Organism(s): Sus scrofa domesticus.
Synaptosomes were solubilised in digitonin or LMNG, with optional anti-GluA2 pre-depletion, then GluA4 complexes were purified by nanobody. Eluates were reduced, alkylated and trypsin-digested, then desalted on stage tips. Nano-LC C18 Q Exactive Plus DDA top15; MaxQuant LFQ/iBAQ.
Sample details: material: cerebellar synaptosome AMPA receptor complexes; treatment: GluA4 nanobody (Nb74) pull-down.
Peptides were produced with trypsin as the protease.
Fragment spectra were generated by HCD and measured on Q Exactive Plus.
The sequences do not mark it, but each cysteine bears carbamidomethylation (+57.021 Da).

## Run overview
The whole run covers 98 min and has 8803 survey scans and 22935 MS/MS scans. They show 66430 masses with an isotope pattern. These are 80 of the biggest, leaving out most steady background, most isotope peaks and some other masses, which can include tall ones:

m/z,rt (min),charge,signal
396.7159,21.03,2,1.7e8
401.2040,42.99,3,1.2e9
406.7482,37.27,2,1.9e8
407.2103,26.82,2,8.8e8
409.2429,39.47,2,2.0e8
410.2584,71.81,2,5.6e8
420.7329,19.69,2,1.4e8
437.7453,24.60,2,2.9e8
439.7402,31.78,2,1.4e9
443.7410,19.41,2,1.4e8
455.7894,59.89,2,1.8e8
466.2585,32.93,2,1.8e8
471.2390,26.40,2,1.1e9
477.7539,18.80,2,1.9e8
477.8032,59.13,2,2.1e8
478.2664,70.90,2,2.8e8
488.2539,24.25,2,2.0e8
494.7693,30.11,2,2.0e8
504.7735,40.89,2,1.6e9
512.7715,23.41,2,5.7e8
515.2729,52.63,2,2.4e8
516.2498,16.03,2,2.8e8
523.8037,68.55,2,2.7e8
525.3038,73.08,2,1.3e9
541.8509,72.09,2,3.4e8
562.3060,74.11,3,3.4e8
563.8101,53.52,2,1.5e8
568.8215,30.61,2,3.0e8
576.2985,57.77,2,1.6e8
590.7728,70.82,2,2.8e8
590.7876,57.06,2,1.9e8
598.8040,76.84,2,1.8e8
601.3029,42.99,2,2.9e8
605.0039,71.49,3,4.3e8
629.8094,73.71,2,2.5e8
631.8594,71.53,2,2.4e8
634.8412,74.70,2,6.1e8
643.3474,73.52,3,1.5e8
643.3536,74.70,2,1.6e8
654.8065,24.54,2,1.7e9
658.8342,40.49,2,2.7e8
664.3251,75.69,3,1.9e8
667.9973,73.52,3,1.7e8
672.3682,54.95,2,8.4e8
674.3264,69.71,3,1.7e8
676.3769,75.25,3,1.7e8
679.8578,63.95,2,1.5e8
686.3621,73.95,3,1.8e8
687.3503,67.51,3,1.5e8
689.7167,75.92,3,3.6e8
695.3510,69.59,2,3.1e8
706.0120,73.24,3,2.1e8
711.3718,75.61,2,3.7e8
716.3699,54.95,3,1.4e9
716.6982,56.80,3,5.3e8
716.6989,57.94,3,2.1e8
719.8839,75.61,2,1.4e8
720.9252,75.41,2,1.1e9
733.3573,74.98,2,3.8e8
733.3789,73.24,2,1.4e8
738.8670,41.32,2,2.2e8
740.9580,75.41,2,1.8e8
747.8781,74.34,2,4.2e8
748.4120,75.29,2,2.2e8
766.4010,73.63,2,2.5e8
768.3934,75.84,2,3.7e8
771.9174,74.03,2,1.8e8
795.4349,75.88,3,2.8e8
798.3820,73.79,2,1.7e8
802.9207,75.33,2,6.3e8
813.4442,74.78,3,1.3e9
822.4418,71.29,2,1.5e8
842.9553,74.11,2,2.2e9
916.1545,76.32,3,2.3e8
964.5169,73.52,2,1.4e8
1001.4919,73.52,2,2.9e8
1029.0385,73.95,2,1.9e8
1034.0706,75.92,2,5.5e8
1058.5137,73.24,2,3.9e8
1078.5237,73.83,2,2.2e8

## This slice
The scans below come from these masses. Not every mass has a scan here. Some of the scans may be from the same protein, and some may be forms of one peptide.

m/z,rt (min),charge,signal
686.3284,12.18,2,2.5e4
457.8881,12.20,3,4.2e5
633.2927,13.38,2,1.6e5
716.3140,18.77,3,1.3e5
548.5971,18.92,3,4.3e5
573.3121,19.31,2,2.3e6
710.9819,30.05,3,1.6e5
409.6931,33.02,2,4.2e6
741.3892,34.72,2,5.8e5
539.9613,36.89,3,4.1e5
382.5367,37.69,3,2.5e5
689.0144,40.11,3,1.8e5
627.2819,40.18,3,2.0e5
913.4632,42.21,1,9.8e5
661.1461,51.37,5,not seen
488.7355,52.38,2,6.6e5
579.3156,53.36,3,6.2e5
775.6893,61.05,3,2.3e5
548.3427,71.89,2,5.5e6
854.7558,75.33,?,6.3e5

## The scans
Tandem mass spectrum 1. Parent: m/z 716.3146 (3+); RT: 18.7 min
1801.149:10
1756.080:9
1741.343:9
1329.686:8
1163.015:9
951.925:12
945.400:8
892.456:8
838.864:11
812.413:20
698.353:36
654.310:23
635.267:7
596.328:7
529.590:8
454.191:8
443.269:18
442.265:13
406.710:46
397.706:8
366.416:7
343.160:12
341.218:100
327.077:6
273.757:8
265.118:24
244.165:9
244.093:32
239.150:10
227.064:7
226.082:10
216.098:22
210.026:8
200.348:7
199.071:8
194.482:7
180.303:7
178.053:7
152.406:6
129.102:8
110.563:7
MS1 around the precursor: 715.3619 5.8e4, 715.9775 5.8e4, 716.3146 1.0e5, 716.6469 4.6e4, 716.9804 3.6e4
Peak annotations:
654.310: y6
945.400: y9 +GSM[+15.9949]
951.925: y18^2+
244.093: b2 +NE
343.160: b3 +V
129.102: y1-H2O
226.082: b2-H2O
227.064: b2-NH3
454.191: b4-NH3
216.098: a2
Suggested sequence: NEVQKPSSSEDGSM[+15.9949]GSFSEK selected as M+1, probability 60%

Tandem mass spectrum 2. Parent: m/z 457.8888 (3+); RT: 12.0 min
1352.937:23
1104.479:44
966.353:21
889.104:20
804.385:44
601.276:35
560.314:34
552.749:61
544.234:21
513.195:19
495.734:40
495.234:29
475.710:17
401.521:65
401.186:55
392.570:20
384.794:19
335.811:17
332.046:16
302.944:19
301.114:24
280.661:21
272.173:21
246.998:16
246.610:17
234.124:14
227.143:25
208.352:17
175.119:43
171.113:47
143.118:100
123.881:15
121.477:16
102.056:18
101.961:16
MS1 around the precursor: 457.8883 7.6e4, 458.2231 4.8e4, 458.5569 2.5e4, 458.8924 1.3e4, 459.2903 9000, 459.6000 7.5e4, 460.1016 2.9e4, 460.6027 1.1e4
Peak annotations:
175.119: y1 +R
560.314: y5
280.661: y5^2+
804.385: y7 +DE
495.234: y9^2+ +GQ
552.749: y10^2+ +D
601.276: y11^2+ +P
401.186: y11^3+
171.113: b2 +AV
544.234: y10-NH3^2+
143.118: a2
301.114: internal DGQ
513.195: internal PDGQD
102.056: immonium E
401.521: y11^3+ 13C
Suggested sequence: AVPDGQDEGAEKR, probability 99%

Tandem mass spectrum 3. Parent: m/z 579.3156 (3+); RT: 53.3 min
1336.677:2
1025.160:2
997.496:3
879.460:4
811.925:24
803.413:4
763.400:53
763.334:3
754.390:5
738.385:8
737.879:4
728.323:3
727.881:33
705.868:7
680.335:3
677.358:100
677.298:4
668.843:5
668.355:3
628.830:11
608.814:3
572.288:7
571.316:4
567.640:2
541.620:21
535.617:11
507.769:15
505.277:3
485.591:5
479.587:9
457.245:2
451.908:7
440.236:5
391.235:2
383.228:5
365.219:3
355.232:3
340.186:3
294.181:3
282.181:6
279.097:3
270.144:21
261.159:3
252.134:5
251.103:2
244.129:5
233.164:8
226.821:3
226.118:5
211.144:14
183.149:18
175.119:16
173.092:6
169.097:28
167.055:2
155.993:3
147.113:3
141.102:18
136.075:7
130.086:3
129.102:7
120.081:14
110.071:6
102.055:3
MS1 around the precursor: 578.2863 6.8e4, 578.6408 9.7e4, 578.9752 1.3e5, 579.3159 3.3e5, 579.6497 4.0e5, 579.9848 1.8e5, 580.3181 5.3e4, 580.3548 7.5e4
Peak annotations:
175.119: y1 +R
571.316: y5
457.245: y8^2+ +GER
507.769: y9^2+ +T
572.288: y10^2+ +E
628.830: y11^2+ +L
677.358: y12^2+ +P
727.881: y13^2+ +T
485.591: y13^3+
763.400: y14^2+ +A
811.925: y15^2+ +P
541.620: y15^3+
211.144: b2 +LP
282.181: b3 +A
383.228: b4 +T
997.496: y9-NH3
1336.677: y12-NH3
668.355: y12-H2O^2+
668.843: y12-NH3^2+
754.390: y14-H2O^2+
803.413: y15-NH3^2+
365.219: b4-H2O
183.149: a2
355.232: a4
141.102: internal PA-CO
169.097: internal PA
173.092: internal AT
252.134: internal PAT-H2O
270.144: internal PAT
340.186: internal PLE
102.055: immonium E
Suggested sequence: LPATPLETGERPLGER, probability 99%

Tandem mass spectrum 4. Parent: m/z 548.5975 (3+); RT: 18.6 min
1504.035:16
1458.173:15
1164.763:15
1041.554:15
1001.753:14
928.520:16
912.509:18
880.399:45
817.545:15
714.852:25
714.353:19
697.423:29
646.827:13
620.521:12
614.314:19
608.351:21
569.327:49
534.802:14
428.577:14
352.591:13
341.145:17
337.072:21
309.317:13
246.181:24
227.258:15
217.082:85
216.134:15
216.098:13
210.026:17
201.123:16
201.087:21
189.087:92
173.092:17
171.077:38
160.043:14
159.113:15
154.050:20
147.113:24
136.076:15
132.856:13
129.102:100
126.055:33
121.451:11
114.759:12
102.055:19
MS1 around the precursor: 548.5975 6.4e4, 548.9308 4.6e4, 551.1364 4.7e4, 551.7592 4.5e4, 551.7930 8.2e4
Peak annotations:
147.113: y1 +K
246.181: y2 +V
569.327: y5 +PPE
697.423: y6 +K
912.509: y8 +SQ
1041.554: y9 +E
614.314: y11^2+ +DA
714.353: y13^2+ +EA
217.082: b2 +SE
129.102: y1-H2O
189.087: a2
102.055: immonium E
714.852: y13^2+ 13C
Suggested sequence: SEEADAESQKPPEVK, probability 99%

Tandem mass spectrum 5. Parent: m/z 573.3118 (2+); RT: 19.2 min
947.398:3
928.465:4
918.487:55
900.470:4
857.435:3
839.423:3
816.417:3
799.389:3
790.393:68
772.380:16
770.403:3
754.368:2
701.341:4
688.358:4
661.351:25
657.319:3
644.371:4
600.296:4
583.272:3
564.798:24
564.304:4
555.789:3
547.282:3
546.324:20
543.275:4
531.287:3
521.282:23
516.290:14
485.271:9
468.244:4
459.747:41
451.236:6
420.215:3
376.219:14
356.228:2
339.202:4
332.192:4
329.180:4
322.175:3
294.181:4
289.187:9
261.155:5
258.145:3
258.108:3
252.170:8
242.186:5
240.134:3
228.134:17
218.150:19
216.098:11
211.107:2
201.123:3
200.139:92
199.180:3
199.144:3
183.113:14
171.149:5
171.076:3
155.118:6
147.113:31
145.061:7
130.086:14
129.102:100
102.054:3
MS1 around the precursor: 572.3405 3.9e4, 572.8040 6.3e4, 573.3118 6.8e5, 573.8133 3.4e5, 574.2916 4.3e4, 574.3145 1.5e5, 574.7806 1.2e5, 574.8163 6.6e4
Peak annotations:
147.113: y1 +K
218.150: y2 +A
289.187: y3 +A
376.219: y4 +S
546.324: y6 +GI
661.351: y7 +D
790.393: y8 +E
918.487: y9 +K
459.747: y9^2+
516.290: y10^2+ +L
228.134: b2 +NL
356.228: b3 +K
485.271: b4 +E
600.296: b5 +D
657.319: b6 +G
770.403: b7 +I
857.435: b8 +S
928.465: b9 +A
129.102: y1-H2O
130.086: y1-NH3
201.123: y2-NH3
322.175: y7-H2O^2+
772.380: y8-H2O
900.470: y9-H2O
451.236: y9-NH3^2+
211.107: b2-NH3
339.202: b3-NH3
468.244: b4-NH3
583.272: b5-NH3
839.423: b8-H2O
420.215: b8-H2O^2+
200.139: a2
564.304: parent-H2O^2+
564.798: parent-NH3^2+
240.134: internal KE-H2O
242.186: internal LK
258.145: internal KE
329.180: internal GISA
102.054: immonium E
Suggested sequence: NLKEDGISAAK, probability 99%

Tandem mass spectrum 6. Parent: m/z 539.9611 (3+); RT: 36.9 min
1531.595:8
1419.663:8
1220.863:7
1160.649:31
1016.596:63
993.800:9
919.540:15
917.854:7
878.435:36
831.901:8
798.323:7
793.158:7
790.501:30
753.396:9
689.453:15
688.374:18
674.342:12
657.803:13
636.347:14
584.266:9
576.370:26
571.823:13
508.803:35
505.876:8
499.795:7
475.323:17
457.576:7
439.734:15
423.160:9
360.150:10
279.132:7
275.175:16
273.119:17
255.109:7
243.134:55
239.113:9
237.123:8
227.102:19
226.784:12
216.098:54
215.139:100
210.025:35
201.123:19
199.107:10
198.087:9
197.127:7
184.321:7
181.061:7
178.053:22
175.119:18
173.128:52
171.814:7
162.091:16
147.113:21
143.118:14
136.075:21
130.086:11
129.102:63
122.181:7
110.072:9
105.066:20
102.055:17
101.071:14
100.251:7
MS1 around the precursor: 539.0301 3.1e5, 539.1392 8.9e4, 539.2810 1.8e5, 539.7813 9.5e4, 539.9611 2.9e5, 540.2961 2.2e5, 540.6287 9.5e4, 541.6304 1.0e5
Peak annotations:
147.113: y1 +K
475.323: y4 +SLK
576.370: y5 +T
689.453: y6 +L
790.501: y7 +T
919.540: y8 +E
1016.596: y9 +P
508.803: y9^2+
1160.649: y11 +GS
688.374: y13^2+ +SQ
243.134: b2 +LE
129.102: y1-H2O
130.086: y1-NH3
499.795: y9-H2O^2+
571.823: y11-H2O^2+
636.347: y12-NH3^2+
584.266: b6-H2O
215.139: a2
173.128: internal SL-CO
198.087: internal SQ-H2O
199.107: internal PE-CO
201.123: internal SL
216.098: internal SQ
227.102: internal PE
255.109: internal SQG-H2O
273.119: internal SQG
360.150: internal SQGS
101.071: immonium Q
102.055: immonium E
Suggested sequence: LESQGSPETLTSLKK, probability 99%

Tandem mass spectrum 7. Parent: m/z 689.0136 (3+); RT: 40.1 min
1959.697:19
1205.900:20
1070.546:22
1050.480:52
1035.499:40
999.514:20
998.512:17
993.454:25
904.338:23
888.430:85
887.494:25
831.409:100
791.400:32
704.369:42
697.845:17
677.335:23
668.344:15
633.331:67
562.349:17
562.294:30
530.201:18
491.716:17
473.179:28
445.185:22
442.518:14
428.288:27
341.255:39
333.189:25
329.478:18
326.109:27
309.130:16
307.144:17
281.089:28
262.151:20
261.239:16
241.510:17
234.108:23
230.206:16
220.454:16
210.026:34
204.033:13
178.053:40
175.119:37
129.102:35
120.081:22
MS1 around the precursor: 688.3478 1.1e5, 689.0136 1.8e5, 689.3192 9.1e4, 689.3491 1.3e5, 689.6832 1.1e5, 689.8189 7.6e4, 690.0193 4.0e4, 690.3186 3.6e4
Peak annotations:
175.119: y1 +R
262.151: y2 +S
333.189: y3 +A
562.294: y5 +TQ
633.331: y6 +A
704.369: y7 +A
791.400: y8 +S
993.454: y10 +SD
1050.480: y11 +G
341.255: b3 +KVL
428.288: b4 +S
887.494: b8
120.081: immonium F
Suggested sequence: KVLSPFSQQGSDSAATQASR, probability 99%

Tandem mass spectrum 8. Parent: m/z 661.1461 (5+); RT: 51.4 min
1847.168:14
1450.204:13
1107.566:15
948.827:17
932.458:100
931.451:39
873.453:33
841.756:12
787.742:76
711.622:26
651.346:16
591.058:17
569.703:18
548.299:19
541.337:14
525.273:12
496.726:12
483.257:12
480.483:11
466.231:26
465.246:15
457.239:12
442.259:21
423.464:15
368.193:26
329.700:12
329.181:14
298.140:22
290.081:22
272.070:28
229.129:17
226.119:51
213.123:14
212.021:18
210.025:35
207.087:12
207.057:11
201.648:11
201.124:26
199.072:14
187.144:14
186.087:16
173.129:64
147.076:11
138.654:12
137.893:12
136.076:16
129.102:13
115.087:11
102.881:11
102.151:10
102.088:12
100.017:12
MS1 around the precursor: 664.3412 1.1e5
Peak annotations:
442.259: y8^2+
548.299: y10^2+ +PD
787.742: y22^3+
873.453: y25^3+ +TGV
201.124: b2 +SL
329.181: b4 +AG
457.239: b6 +GA
368.193: b5-H2O
173.129: a2
186.087: internal AGG
226.119: internal GAP
298.140: internal PAE
483.257: internal PQTGV
Suggested sequence: SLAGGAPQTGVPAEARPGPQQPHPDLAAAERPR selected as M+2, probability 90%

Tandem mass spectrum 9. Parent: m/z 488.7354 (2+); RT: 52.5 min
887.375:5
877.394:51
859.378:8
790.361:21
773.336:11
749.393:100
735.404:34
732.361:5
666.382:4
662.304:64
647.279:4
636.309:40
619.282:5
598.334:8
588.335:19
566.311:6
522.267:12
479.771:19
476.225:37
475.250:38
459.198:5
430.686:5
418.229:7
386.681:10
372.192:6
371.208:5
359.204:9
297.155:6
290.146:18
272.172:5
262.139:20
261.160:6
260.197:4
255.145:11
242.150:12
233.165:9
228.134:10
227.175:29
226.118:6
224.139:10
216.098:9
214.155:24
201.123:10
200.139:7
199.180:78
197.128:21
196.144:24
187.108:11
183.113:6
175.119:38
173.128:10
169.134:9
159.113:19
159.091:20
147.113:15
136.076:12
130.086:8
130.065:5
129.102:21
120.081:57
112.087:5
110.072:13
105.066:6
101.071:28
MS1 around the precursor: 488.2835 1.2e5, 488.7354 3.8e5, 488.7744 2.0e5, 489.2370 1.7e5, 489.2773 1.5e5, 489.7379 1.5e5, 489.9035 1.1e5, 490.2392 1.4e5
Peak annotations:
175.119: y1 +R
290.146: y2 +D
476.225: y3 +W
662.304: y4 +W
790.361: y5 +Q
877.394: y6 +S
187.108: b2 +VS
459.198: y3-NH3
773.336: y5-NH3
386.681: y5-H2O^2+
859.378: y6-H2O
430.686: y6-NH3^2+
297.155: b3-H2O
159.113: a2
101.071: immonium Q
112.087: immonium R-NH3
159.091: immonium W
Suggested sequence: VSQWWDR, probability 99%
Likely interfering peptide: LILNYSPR, 2+, precursor 488.28. Ions: b2 227.175, y2 272.172, y3 359.204, y4 522.267, y5 636.309, y6 749.393

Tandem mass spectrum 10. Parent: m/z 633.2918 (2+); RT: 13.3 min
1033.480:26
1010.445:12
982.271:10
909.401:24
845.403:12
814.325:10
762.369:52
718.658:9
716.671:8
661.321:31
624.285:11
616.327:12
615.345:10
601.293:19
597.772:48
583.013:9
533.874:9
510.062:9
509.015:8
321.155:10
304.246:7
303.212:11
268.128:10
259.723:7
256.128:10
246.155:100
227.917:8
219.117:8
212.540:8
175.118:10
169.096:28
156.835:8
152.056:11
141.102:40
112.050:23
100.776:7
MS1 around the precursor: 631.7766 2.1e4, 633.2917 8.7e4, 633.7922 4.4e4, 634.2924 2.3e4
Peak annotations:
175.118: y1 +R
246.155: y2 +A
661.321: y7
762.369: y8 +T
909.401: y9 +M[+15.9949]
1010.445: y10 +T
597.772: y12^2+ +PS
169.096: b2 +AP
256.128: b3 +S
845.403: y9-CH4SO
1033.480: y11-CH4SO
141.102: a2
601.293: parent-CH4SO^2+
624.285: parent-H2O^2+
Suggested sequence: APSTM[+15.9949]TGSGVDAR, probability 99%

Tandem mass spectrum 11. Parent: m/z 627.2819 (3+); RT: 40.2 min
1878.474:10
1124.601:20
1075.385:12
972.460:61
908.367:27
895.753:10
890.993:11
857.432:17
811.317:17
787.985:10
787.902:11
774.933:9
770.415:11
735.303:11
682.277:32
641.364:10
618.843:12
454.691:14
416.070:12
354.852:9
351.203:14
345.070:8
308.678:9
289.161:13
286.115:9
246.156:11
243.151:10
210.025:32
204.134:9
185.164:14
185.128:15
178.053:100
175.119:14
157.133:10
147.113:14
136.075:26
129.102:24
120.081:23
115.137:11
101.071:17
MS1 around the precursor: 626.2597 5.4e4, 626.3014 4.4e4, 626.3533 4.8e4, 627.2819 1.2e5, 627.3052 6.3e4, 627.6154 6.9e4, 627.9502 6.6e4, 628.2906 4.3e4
Peak annotations:
175.119: y1 +R
289.161: y3 +GG
682.277: y6 +DDY
811.317: y7 +E
908.367: y8 +P
454.691: y8^2+
641.364: b5
857.432: b7 +TD
972.460: b8 +D
136.075: immonium Y
Suggested sequence: IRLEETDDPEDDYGGR, probability 90%

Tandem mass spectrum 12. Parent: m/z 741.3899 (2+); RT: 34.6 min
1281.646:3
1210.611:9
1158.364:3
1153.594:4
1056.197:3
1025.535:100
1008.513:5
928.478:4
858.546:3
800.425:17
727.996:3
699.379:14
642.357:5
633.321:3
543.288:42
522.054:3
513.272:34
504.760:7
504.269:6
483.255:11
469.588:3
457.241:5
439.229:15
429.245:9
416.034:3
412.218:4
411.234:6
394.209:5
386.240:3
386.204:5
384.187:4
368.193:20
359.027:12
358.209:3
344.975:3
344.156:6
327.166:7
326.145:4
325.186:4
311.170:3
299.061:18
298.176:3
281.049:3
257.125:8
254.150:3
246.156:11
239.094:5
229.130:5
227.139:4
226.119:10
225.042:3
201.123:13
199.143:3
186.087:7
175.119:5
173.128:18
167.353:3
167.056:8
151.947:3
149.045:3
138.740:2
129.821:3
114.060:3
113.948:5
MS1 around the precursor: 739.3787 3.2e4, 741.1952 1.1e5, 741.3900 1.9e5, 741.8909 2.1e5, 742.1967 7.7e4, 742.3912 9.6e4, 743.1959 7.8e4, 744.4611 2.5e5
Peak annotations:
175.119: y1 +R
246.156: y2 +A
543.288: y5 +PAE
642.357: y6 +V
699.379: y7 +G
800.425: y8 +T
928.478: y9 +Q
1025.535: y10 +P
513.272: y10^2+
1153.594: y12 +GA
1210.611: y13 +G
1281.646: y14 +A
201.123: b2 +SL
386.204: b5 +AGG
457.241: b6 +A
229.130: y2-NH3
1008.513: y10-NH3
504.269: y10-H2O^2+
504.760: y10-NH3^2+
254.150: b3-H2O
311.170: b4-H2O
368.193: b5-H2O
439.229: b6-H2O
173.128: a2
358.209: a5
429.245: a6
186.087: internal AGG
226.119: internal PQ
257.125: internal AGGA
325.186: internal GVPA
327.166: internal PQT
384.187: internal PQTG
483.255: internal PQTGV
Suggested sequence: SLAGGAPQTGVPAEAR, probability 99%

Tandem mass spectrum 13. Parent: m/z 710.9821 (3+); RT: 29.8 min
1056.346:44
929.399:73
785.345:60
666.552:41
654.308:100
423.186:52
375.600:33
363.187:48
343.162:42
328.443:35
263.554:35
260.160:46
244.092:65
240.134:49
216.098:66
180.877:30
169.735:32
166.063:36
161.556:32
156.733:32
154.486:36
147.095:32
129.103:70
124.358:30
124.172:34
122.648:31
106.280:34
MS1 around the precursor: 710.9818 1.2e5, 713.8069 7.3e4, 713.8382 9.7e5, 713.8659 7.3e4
Peak annotations:
363.187: y3 +SEK
654.308: y6 +GSF
785.345: y7 +M
929.399: y9 +GS
244.092: b2 +NE
343.162: b3 +V
129.103: y1-H2O
216.098: a2
Suggested sequence: NEVQKPSSSEDGSMGSFSEK selected as M+1, probability 90%

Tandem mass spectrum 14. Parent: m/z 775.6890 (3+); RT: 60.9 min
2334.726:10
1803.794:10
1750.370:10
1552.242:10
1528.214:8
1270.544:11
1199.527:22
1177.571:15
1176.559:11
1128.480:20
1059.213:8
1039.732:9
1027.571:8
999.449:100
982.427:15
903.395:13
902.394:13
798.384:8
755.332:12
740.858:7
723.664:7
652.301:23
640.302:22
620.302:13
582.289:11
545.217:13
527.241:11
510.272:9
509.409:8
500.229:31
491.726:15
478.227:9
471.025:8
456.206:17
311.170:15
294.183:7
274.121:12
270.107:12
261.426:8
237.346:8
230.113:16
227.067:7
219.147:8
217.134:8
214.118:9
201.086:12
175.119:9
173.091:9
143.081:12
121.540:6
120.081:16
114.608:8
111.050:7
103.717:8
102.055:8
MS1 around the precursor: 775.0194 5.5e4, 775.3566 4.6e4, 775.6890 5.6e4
Peak annotations:
175.119: y1 +R
640.302: y5
755.332: y6 +D
902.394: y7 +F
999.449: y8 +P
500.229: y8^2+
1128.480: y9 +E
1199.527: y10 +A
545.217: b5
982.427: y8-NH3
270.107: b3-H2O
143.081: internal AA
173.091: internal AT
201.086: internal AE
214.118: internal AAA
230.113: internal TQ
311.170: internal PAAA
456.206: internal TQEP
102.055: immonium E
120.081: immonium F
903.395: y7 13C
Suggested sequence: DATQEPTPAAAAAEPFDNSTYR selected as M+2, probability 90%

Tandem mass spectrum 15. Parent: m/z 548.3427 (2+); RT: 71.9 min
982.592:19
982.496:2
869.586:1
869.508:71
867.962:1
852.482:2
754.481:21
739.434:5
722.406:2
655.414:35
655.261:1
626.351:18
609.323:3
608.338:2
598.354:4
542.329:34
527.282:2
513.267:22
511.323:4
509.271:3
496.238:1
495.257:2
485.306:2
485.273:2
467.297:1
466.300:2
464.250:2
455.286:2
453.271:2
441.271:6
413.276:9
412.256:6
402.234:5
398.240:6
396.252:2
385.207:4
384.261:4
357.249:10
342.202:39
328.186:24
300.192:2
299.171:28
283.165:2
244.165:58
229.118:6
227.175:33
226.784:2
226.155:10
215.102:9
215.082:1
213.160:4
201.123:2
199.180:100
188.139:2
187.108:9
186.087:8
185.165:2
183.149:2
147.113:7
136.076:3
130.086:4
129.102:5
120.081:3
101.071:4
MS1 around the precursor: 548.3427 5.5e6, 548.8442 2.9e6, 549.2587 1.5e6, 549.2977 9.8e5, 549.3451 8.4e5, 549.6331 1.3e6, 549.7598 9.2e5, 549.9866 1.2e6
Peak annotations:
147.113: y1 +K
244.165: y2 +P
357.249: y3 +I
485.306: y4 +Q
542.329: y5 +G
655.414: y6 +L
754.481: y7 +V
869.508: y8 +D
982.592: y9 +L
227.175: b2 +IL
342.202: b3 +D
441.271: b4 +V
739.434: b7 +LGQ
129.102: y1-H2O
130.086: y1-NH3
226.155: y2-H2O
467.297: y4-H2O
852.482: y8-NH3
722.406: b7-NH3
199.180: a2
413.276: a4
185.165: internal VL-CO
186.087: internal GQ
187.108: internal DV-CO
201.123: internal LD-CO
213.160: internal VL
215.102: internal DV
229.118: internal LD
299.171: internal LGQ
328.186: internal LDV
385.207: internal DVLG
398.240: internal VLGQ
412.256: internal LGQI
101.071: immonium Q
Suggested sequence: ILDVLGQIPK, probability 99%

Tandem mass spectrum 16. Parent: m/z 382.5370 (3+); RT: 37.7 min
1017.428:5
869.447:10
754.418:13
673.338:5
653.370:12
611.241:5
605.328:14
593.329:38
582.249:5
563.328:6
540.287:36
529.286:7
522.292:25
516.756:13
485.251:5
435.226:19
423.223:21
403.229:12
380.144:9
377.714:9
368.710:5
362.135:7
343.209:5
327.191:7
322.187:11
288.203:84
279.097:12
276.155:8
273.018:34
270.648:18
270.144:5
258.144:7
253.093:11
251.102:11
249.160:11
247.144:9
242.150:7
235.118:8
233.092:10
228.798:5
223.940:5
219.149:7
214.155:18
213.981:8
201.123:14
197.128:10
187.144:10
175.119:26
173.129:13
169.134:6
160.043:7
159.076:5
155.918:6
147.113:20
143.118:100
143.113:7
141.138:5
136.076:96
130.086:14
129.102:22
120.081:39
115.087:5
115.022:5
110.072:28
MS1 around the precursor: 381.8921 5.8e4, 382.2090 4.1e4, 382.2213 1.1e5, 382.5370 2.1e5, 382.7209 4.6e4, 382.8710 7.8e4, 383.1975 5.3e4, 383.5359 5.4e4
Peak annotations:
175.119: y1 +R
288.203: y2 +I
403.229: y3 +D
540.287: y4 +H
270.648: y4^2+
653.370: y5 +I
327.191: y5^2+
754.418: y6 +T
377.714: y6^2+
869.447: y7 +D
435.226: y7^2+
516.756: y8^2+ +Y
368.710: y6-H2O^2+
249.160: a2
362.135: internal YDT-H2O
380.144: internal YDT
110.072: immonium H
136.076: immonium Y
Suggested sequence: IYDTIHDIR, probability 99%

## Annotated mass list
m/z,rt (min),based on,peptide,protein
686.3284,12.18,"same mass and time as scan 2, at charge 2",AVPDGQDEGAEKR,"NADH dehydrogenase [ubiquinone] flavoprotein 3, mitochondrial (A0A8D1U5I8)"
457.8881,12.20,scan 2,AVPDGQDEGAEKR,"NADH dehydrogenase [ubiquinone] flavoprotein 3, mitochondrial (A0A8D1U5I8)"
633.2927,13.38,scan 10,APSTM[+15.9949]TGSGVDAR,ATG9A
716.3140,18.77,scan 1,NEVQKPSSSEDGSM[+15.9949]GSFSEK selected as M+1 (uncertain),"ER membrane protein complex subunit 1 (A0A480S6S0), if the peptide is right"
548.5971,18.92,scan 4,SEEADAESQKPPEVK,"NADH dehydrogenase [ubiquinone] flavoprotein 3, mitochondrial (A0A8D1U5I8)"
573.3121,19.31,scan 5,NLKEDGISAAK,GNAO1
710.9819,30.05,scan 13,NEVQKPSSSEDGSMGSFSEK selected as M+1,ER membrane protein complex subunit 1 (A0A480S6S0)
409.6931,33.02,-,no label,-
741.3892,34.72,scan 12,SLAGGAPQTGVPAEAR,"NADH dehydrogenase [ubiquinone] flavoprotein 3, mitochondrial (A0A8D1U5I8)"
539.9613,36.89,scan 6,LESQGSPETLTSLKK,HACD3
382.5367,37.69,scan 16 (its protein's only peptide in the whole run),IYDTIHDIR,Catenin alpha-3 isoform X2 (A0A480P2K9) (rests on one peptide)
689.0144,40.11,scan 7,KVLSPFSQQGSDSAATQASR,"NADH dehydrogenase [ubiquinone] flavoprotein 3, mitochondrial (A0A8D1U5I8)"
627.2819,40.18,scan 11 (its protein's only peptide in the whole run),IRLEETDDPEDDYGGR,CAPN1 (rests on one peptide)
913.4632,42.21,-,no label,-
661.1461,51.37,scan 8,SLAGGAPQTGVPAEARPGPQQPHPDLAAAERPR selected as M+2,"NADH dehydrogenase [ubiquinone] flavoprotein 3, mitochondrial (A0A8D1U5I8)"
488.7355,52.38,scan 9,VSQWWDR,HACD3
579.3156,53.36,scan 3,LPATPLETGERPLGER,"NADH dehydrogenase [ubiquinone] flavoprotein 3, mitochondrial (A0A8D1U5I8)"
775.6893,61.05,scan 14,DATQEPTPAAAAAEPFDNSTYR selected as M+2,"NADH dehydrogenase [ubiquinone] flavoprotein 3, mitochondrial (A0A8D1U5I8)"
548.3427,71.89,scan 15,ILDVLGQIPK,NADH dehydrogenase [ubiquinone] 1 alpha subcomplex subunit 5 (A0A8D0XSP9)
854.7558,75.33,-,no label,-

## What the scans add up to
- Scans 2, 3, 4, 7, 8, 12 and 14: 7 peptides of NADH dehydrogenase [ubiquinone] flavoprotein 3, mitochondrial (A0A8D1U5I8). These scans cover residues 112-131, 182-214, 258-272, 305-320, 365-377 and 399-420 of its 456 residues.
- Scans 6 and 9: 2 peptides of Very-long-chain (3R)-3-hydroxyacyl-CoA dehydratase (HACD3, F1SJK6). These scans cover residues 86-92 and 133-147 of its 362 residues.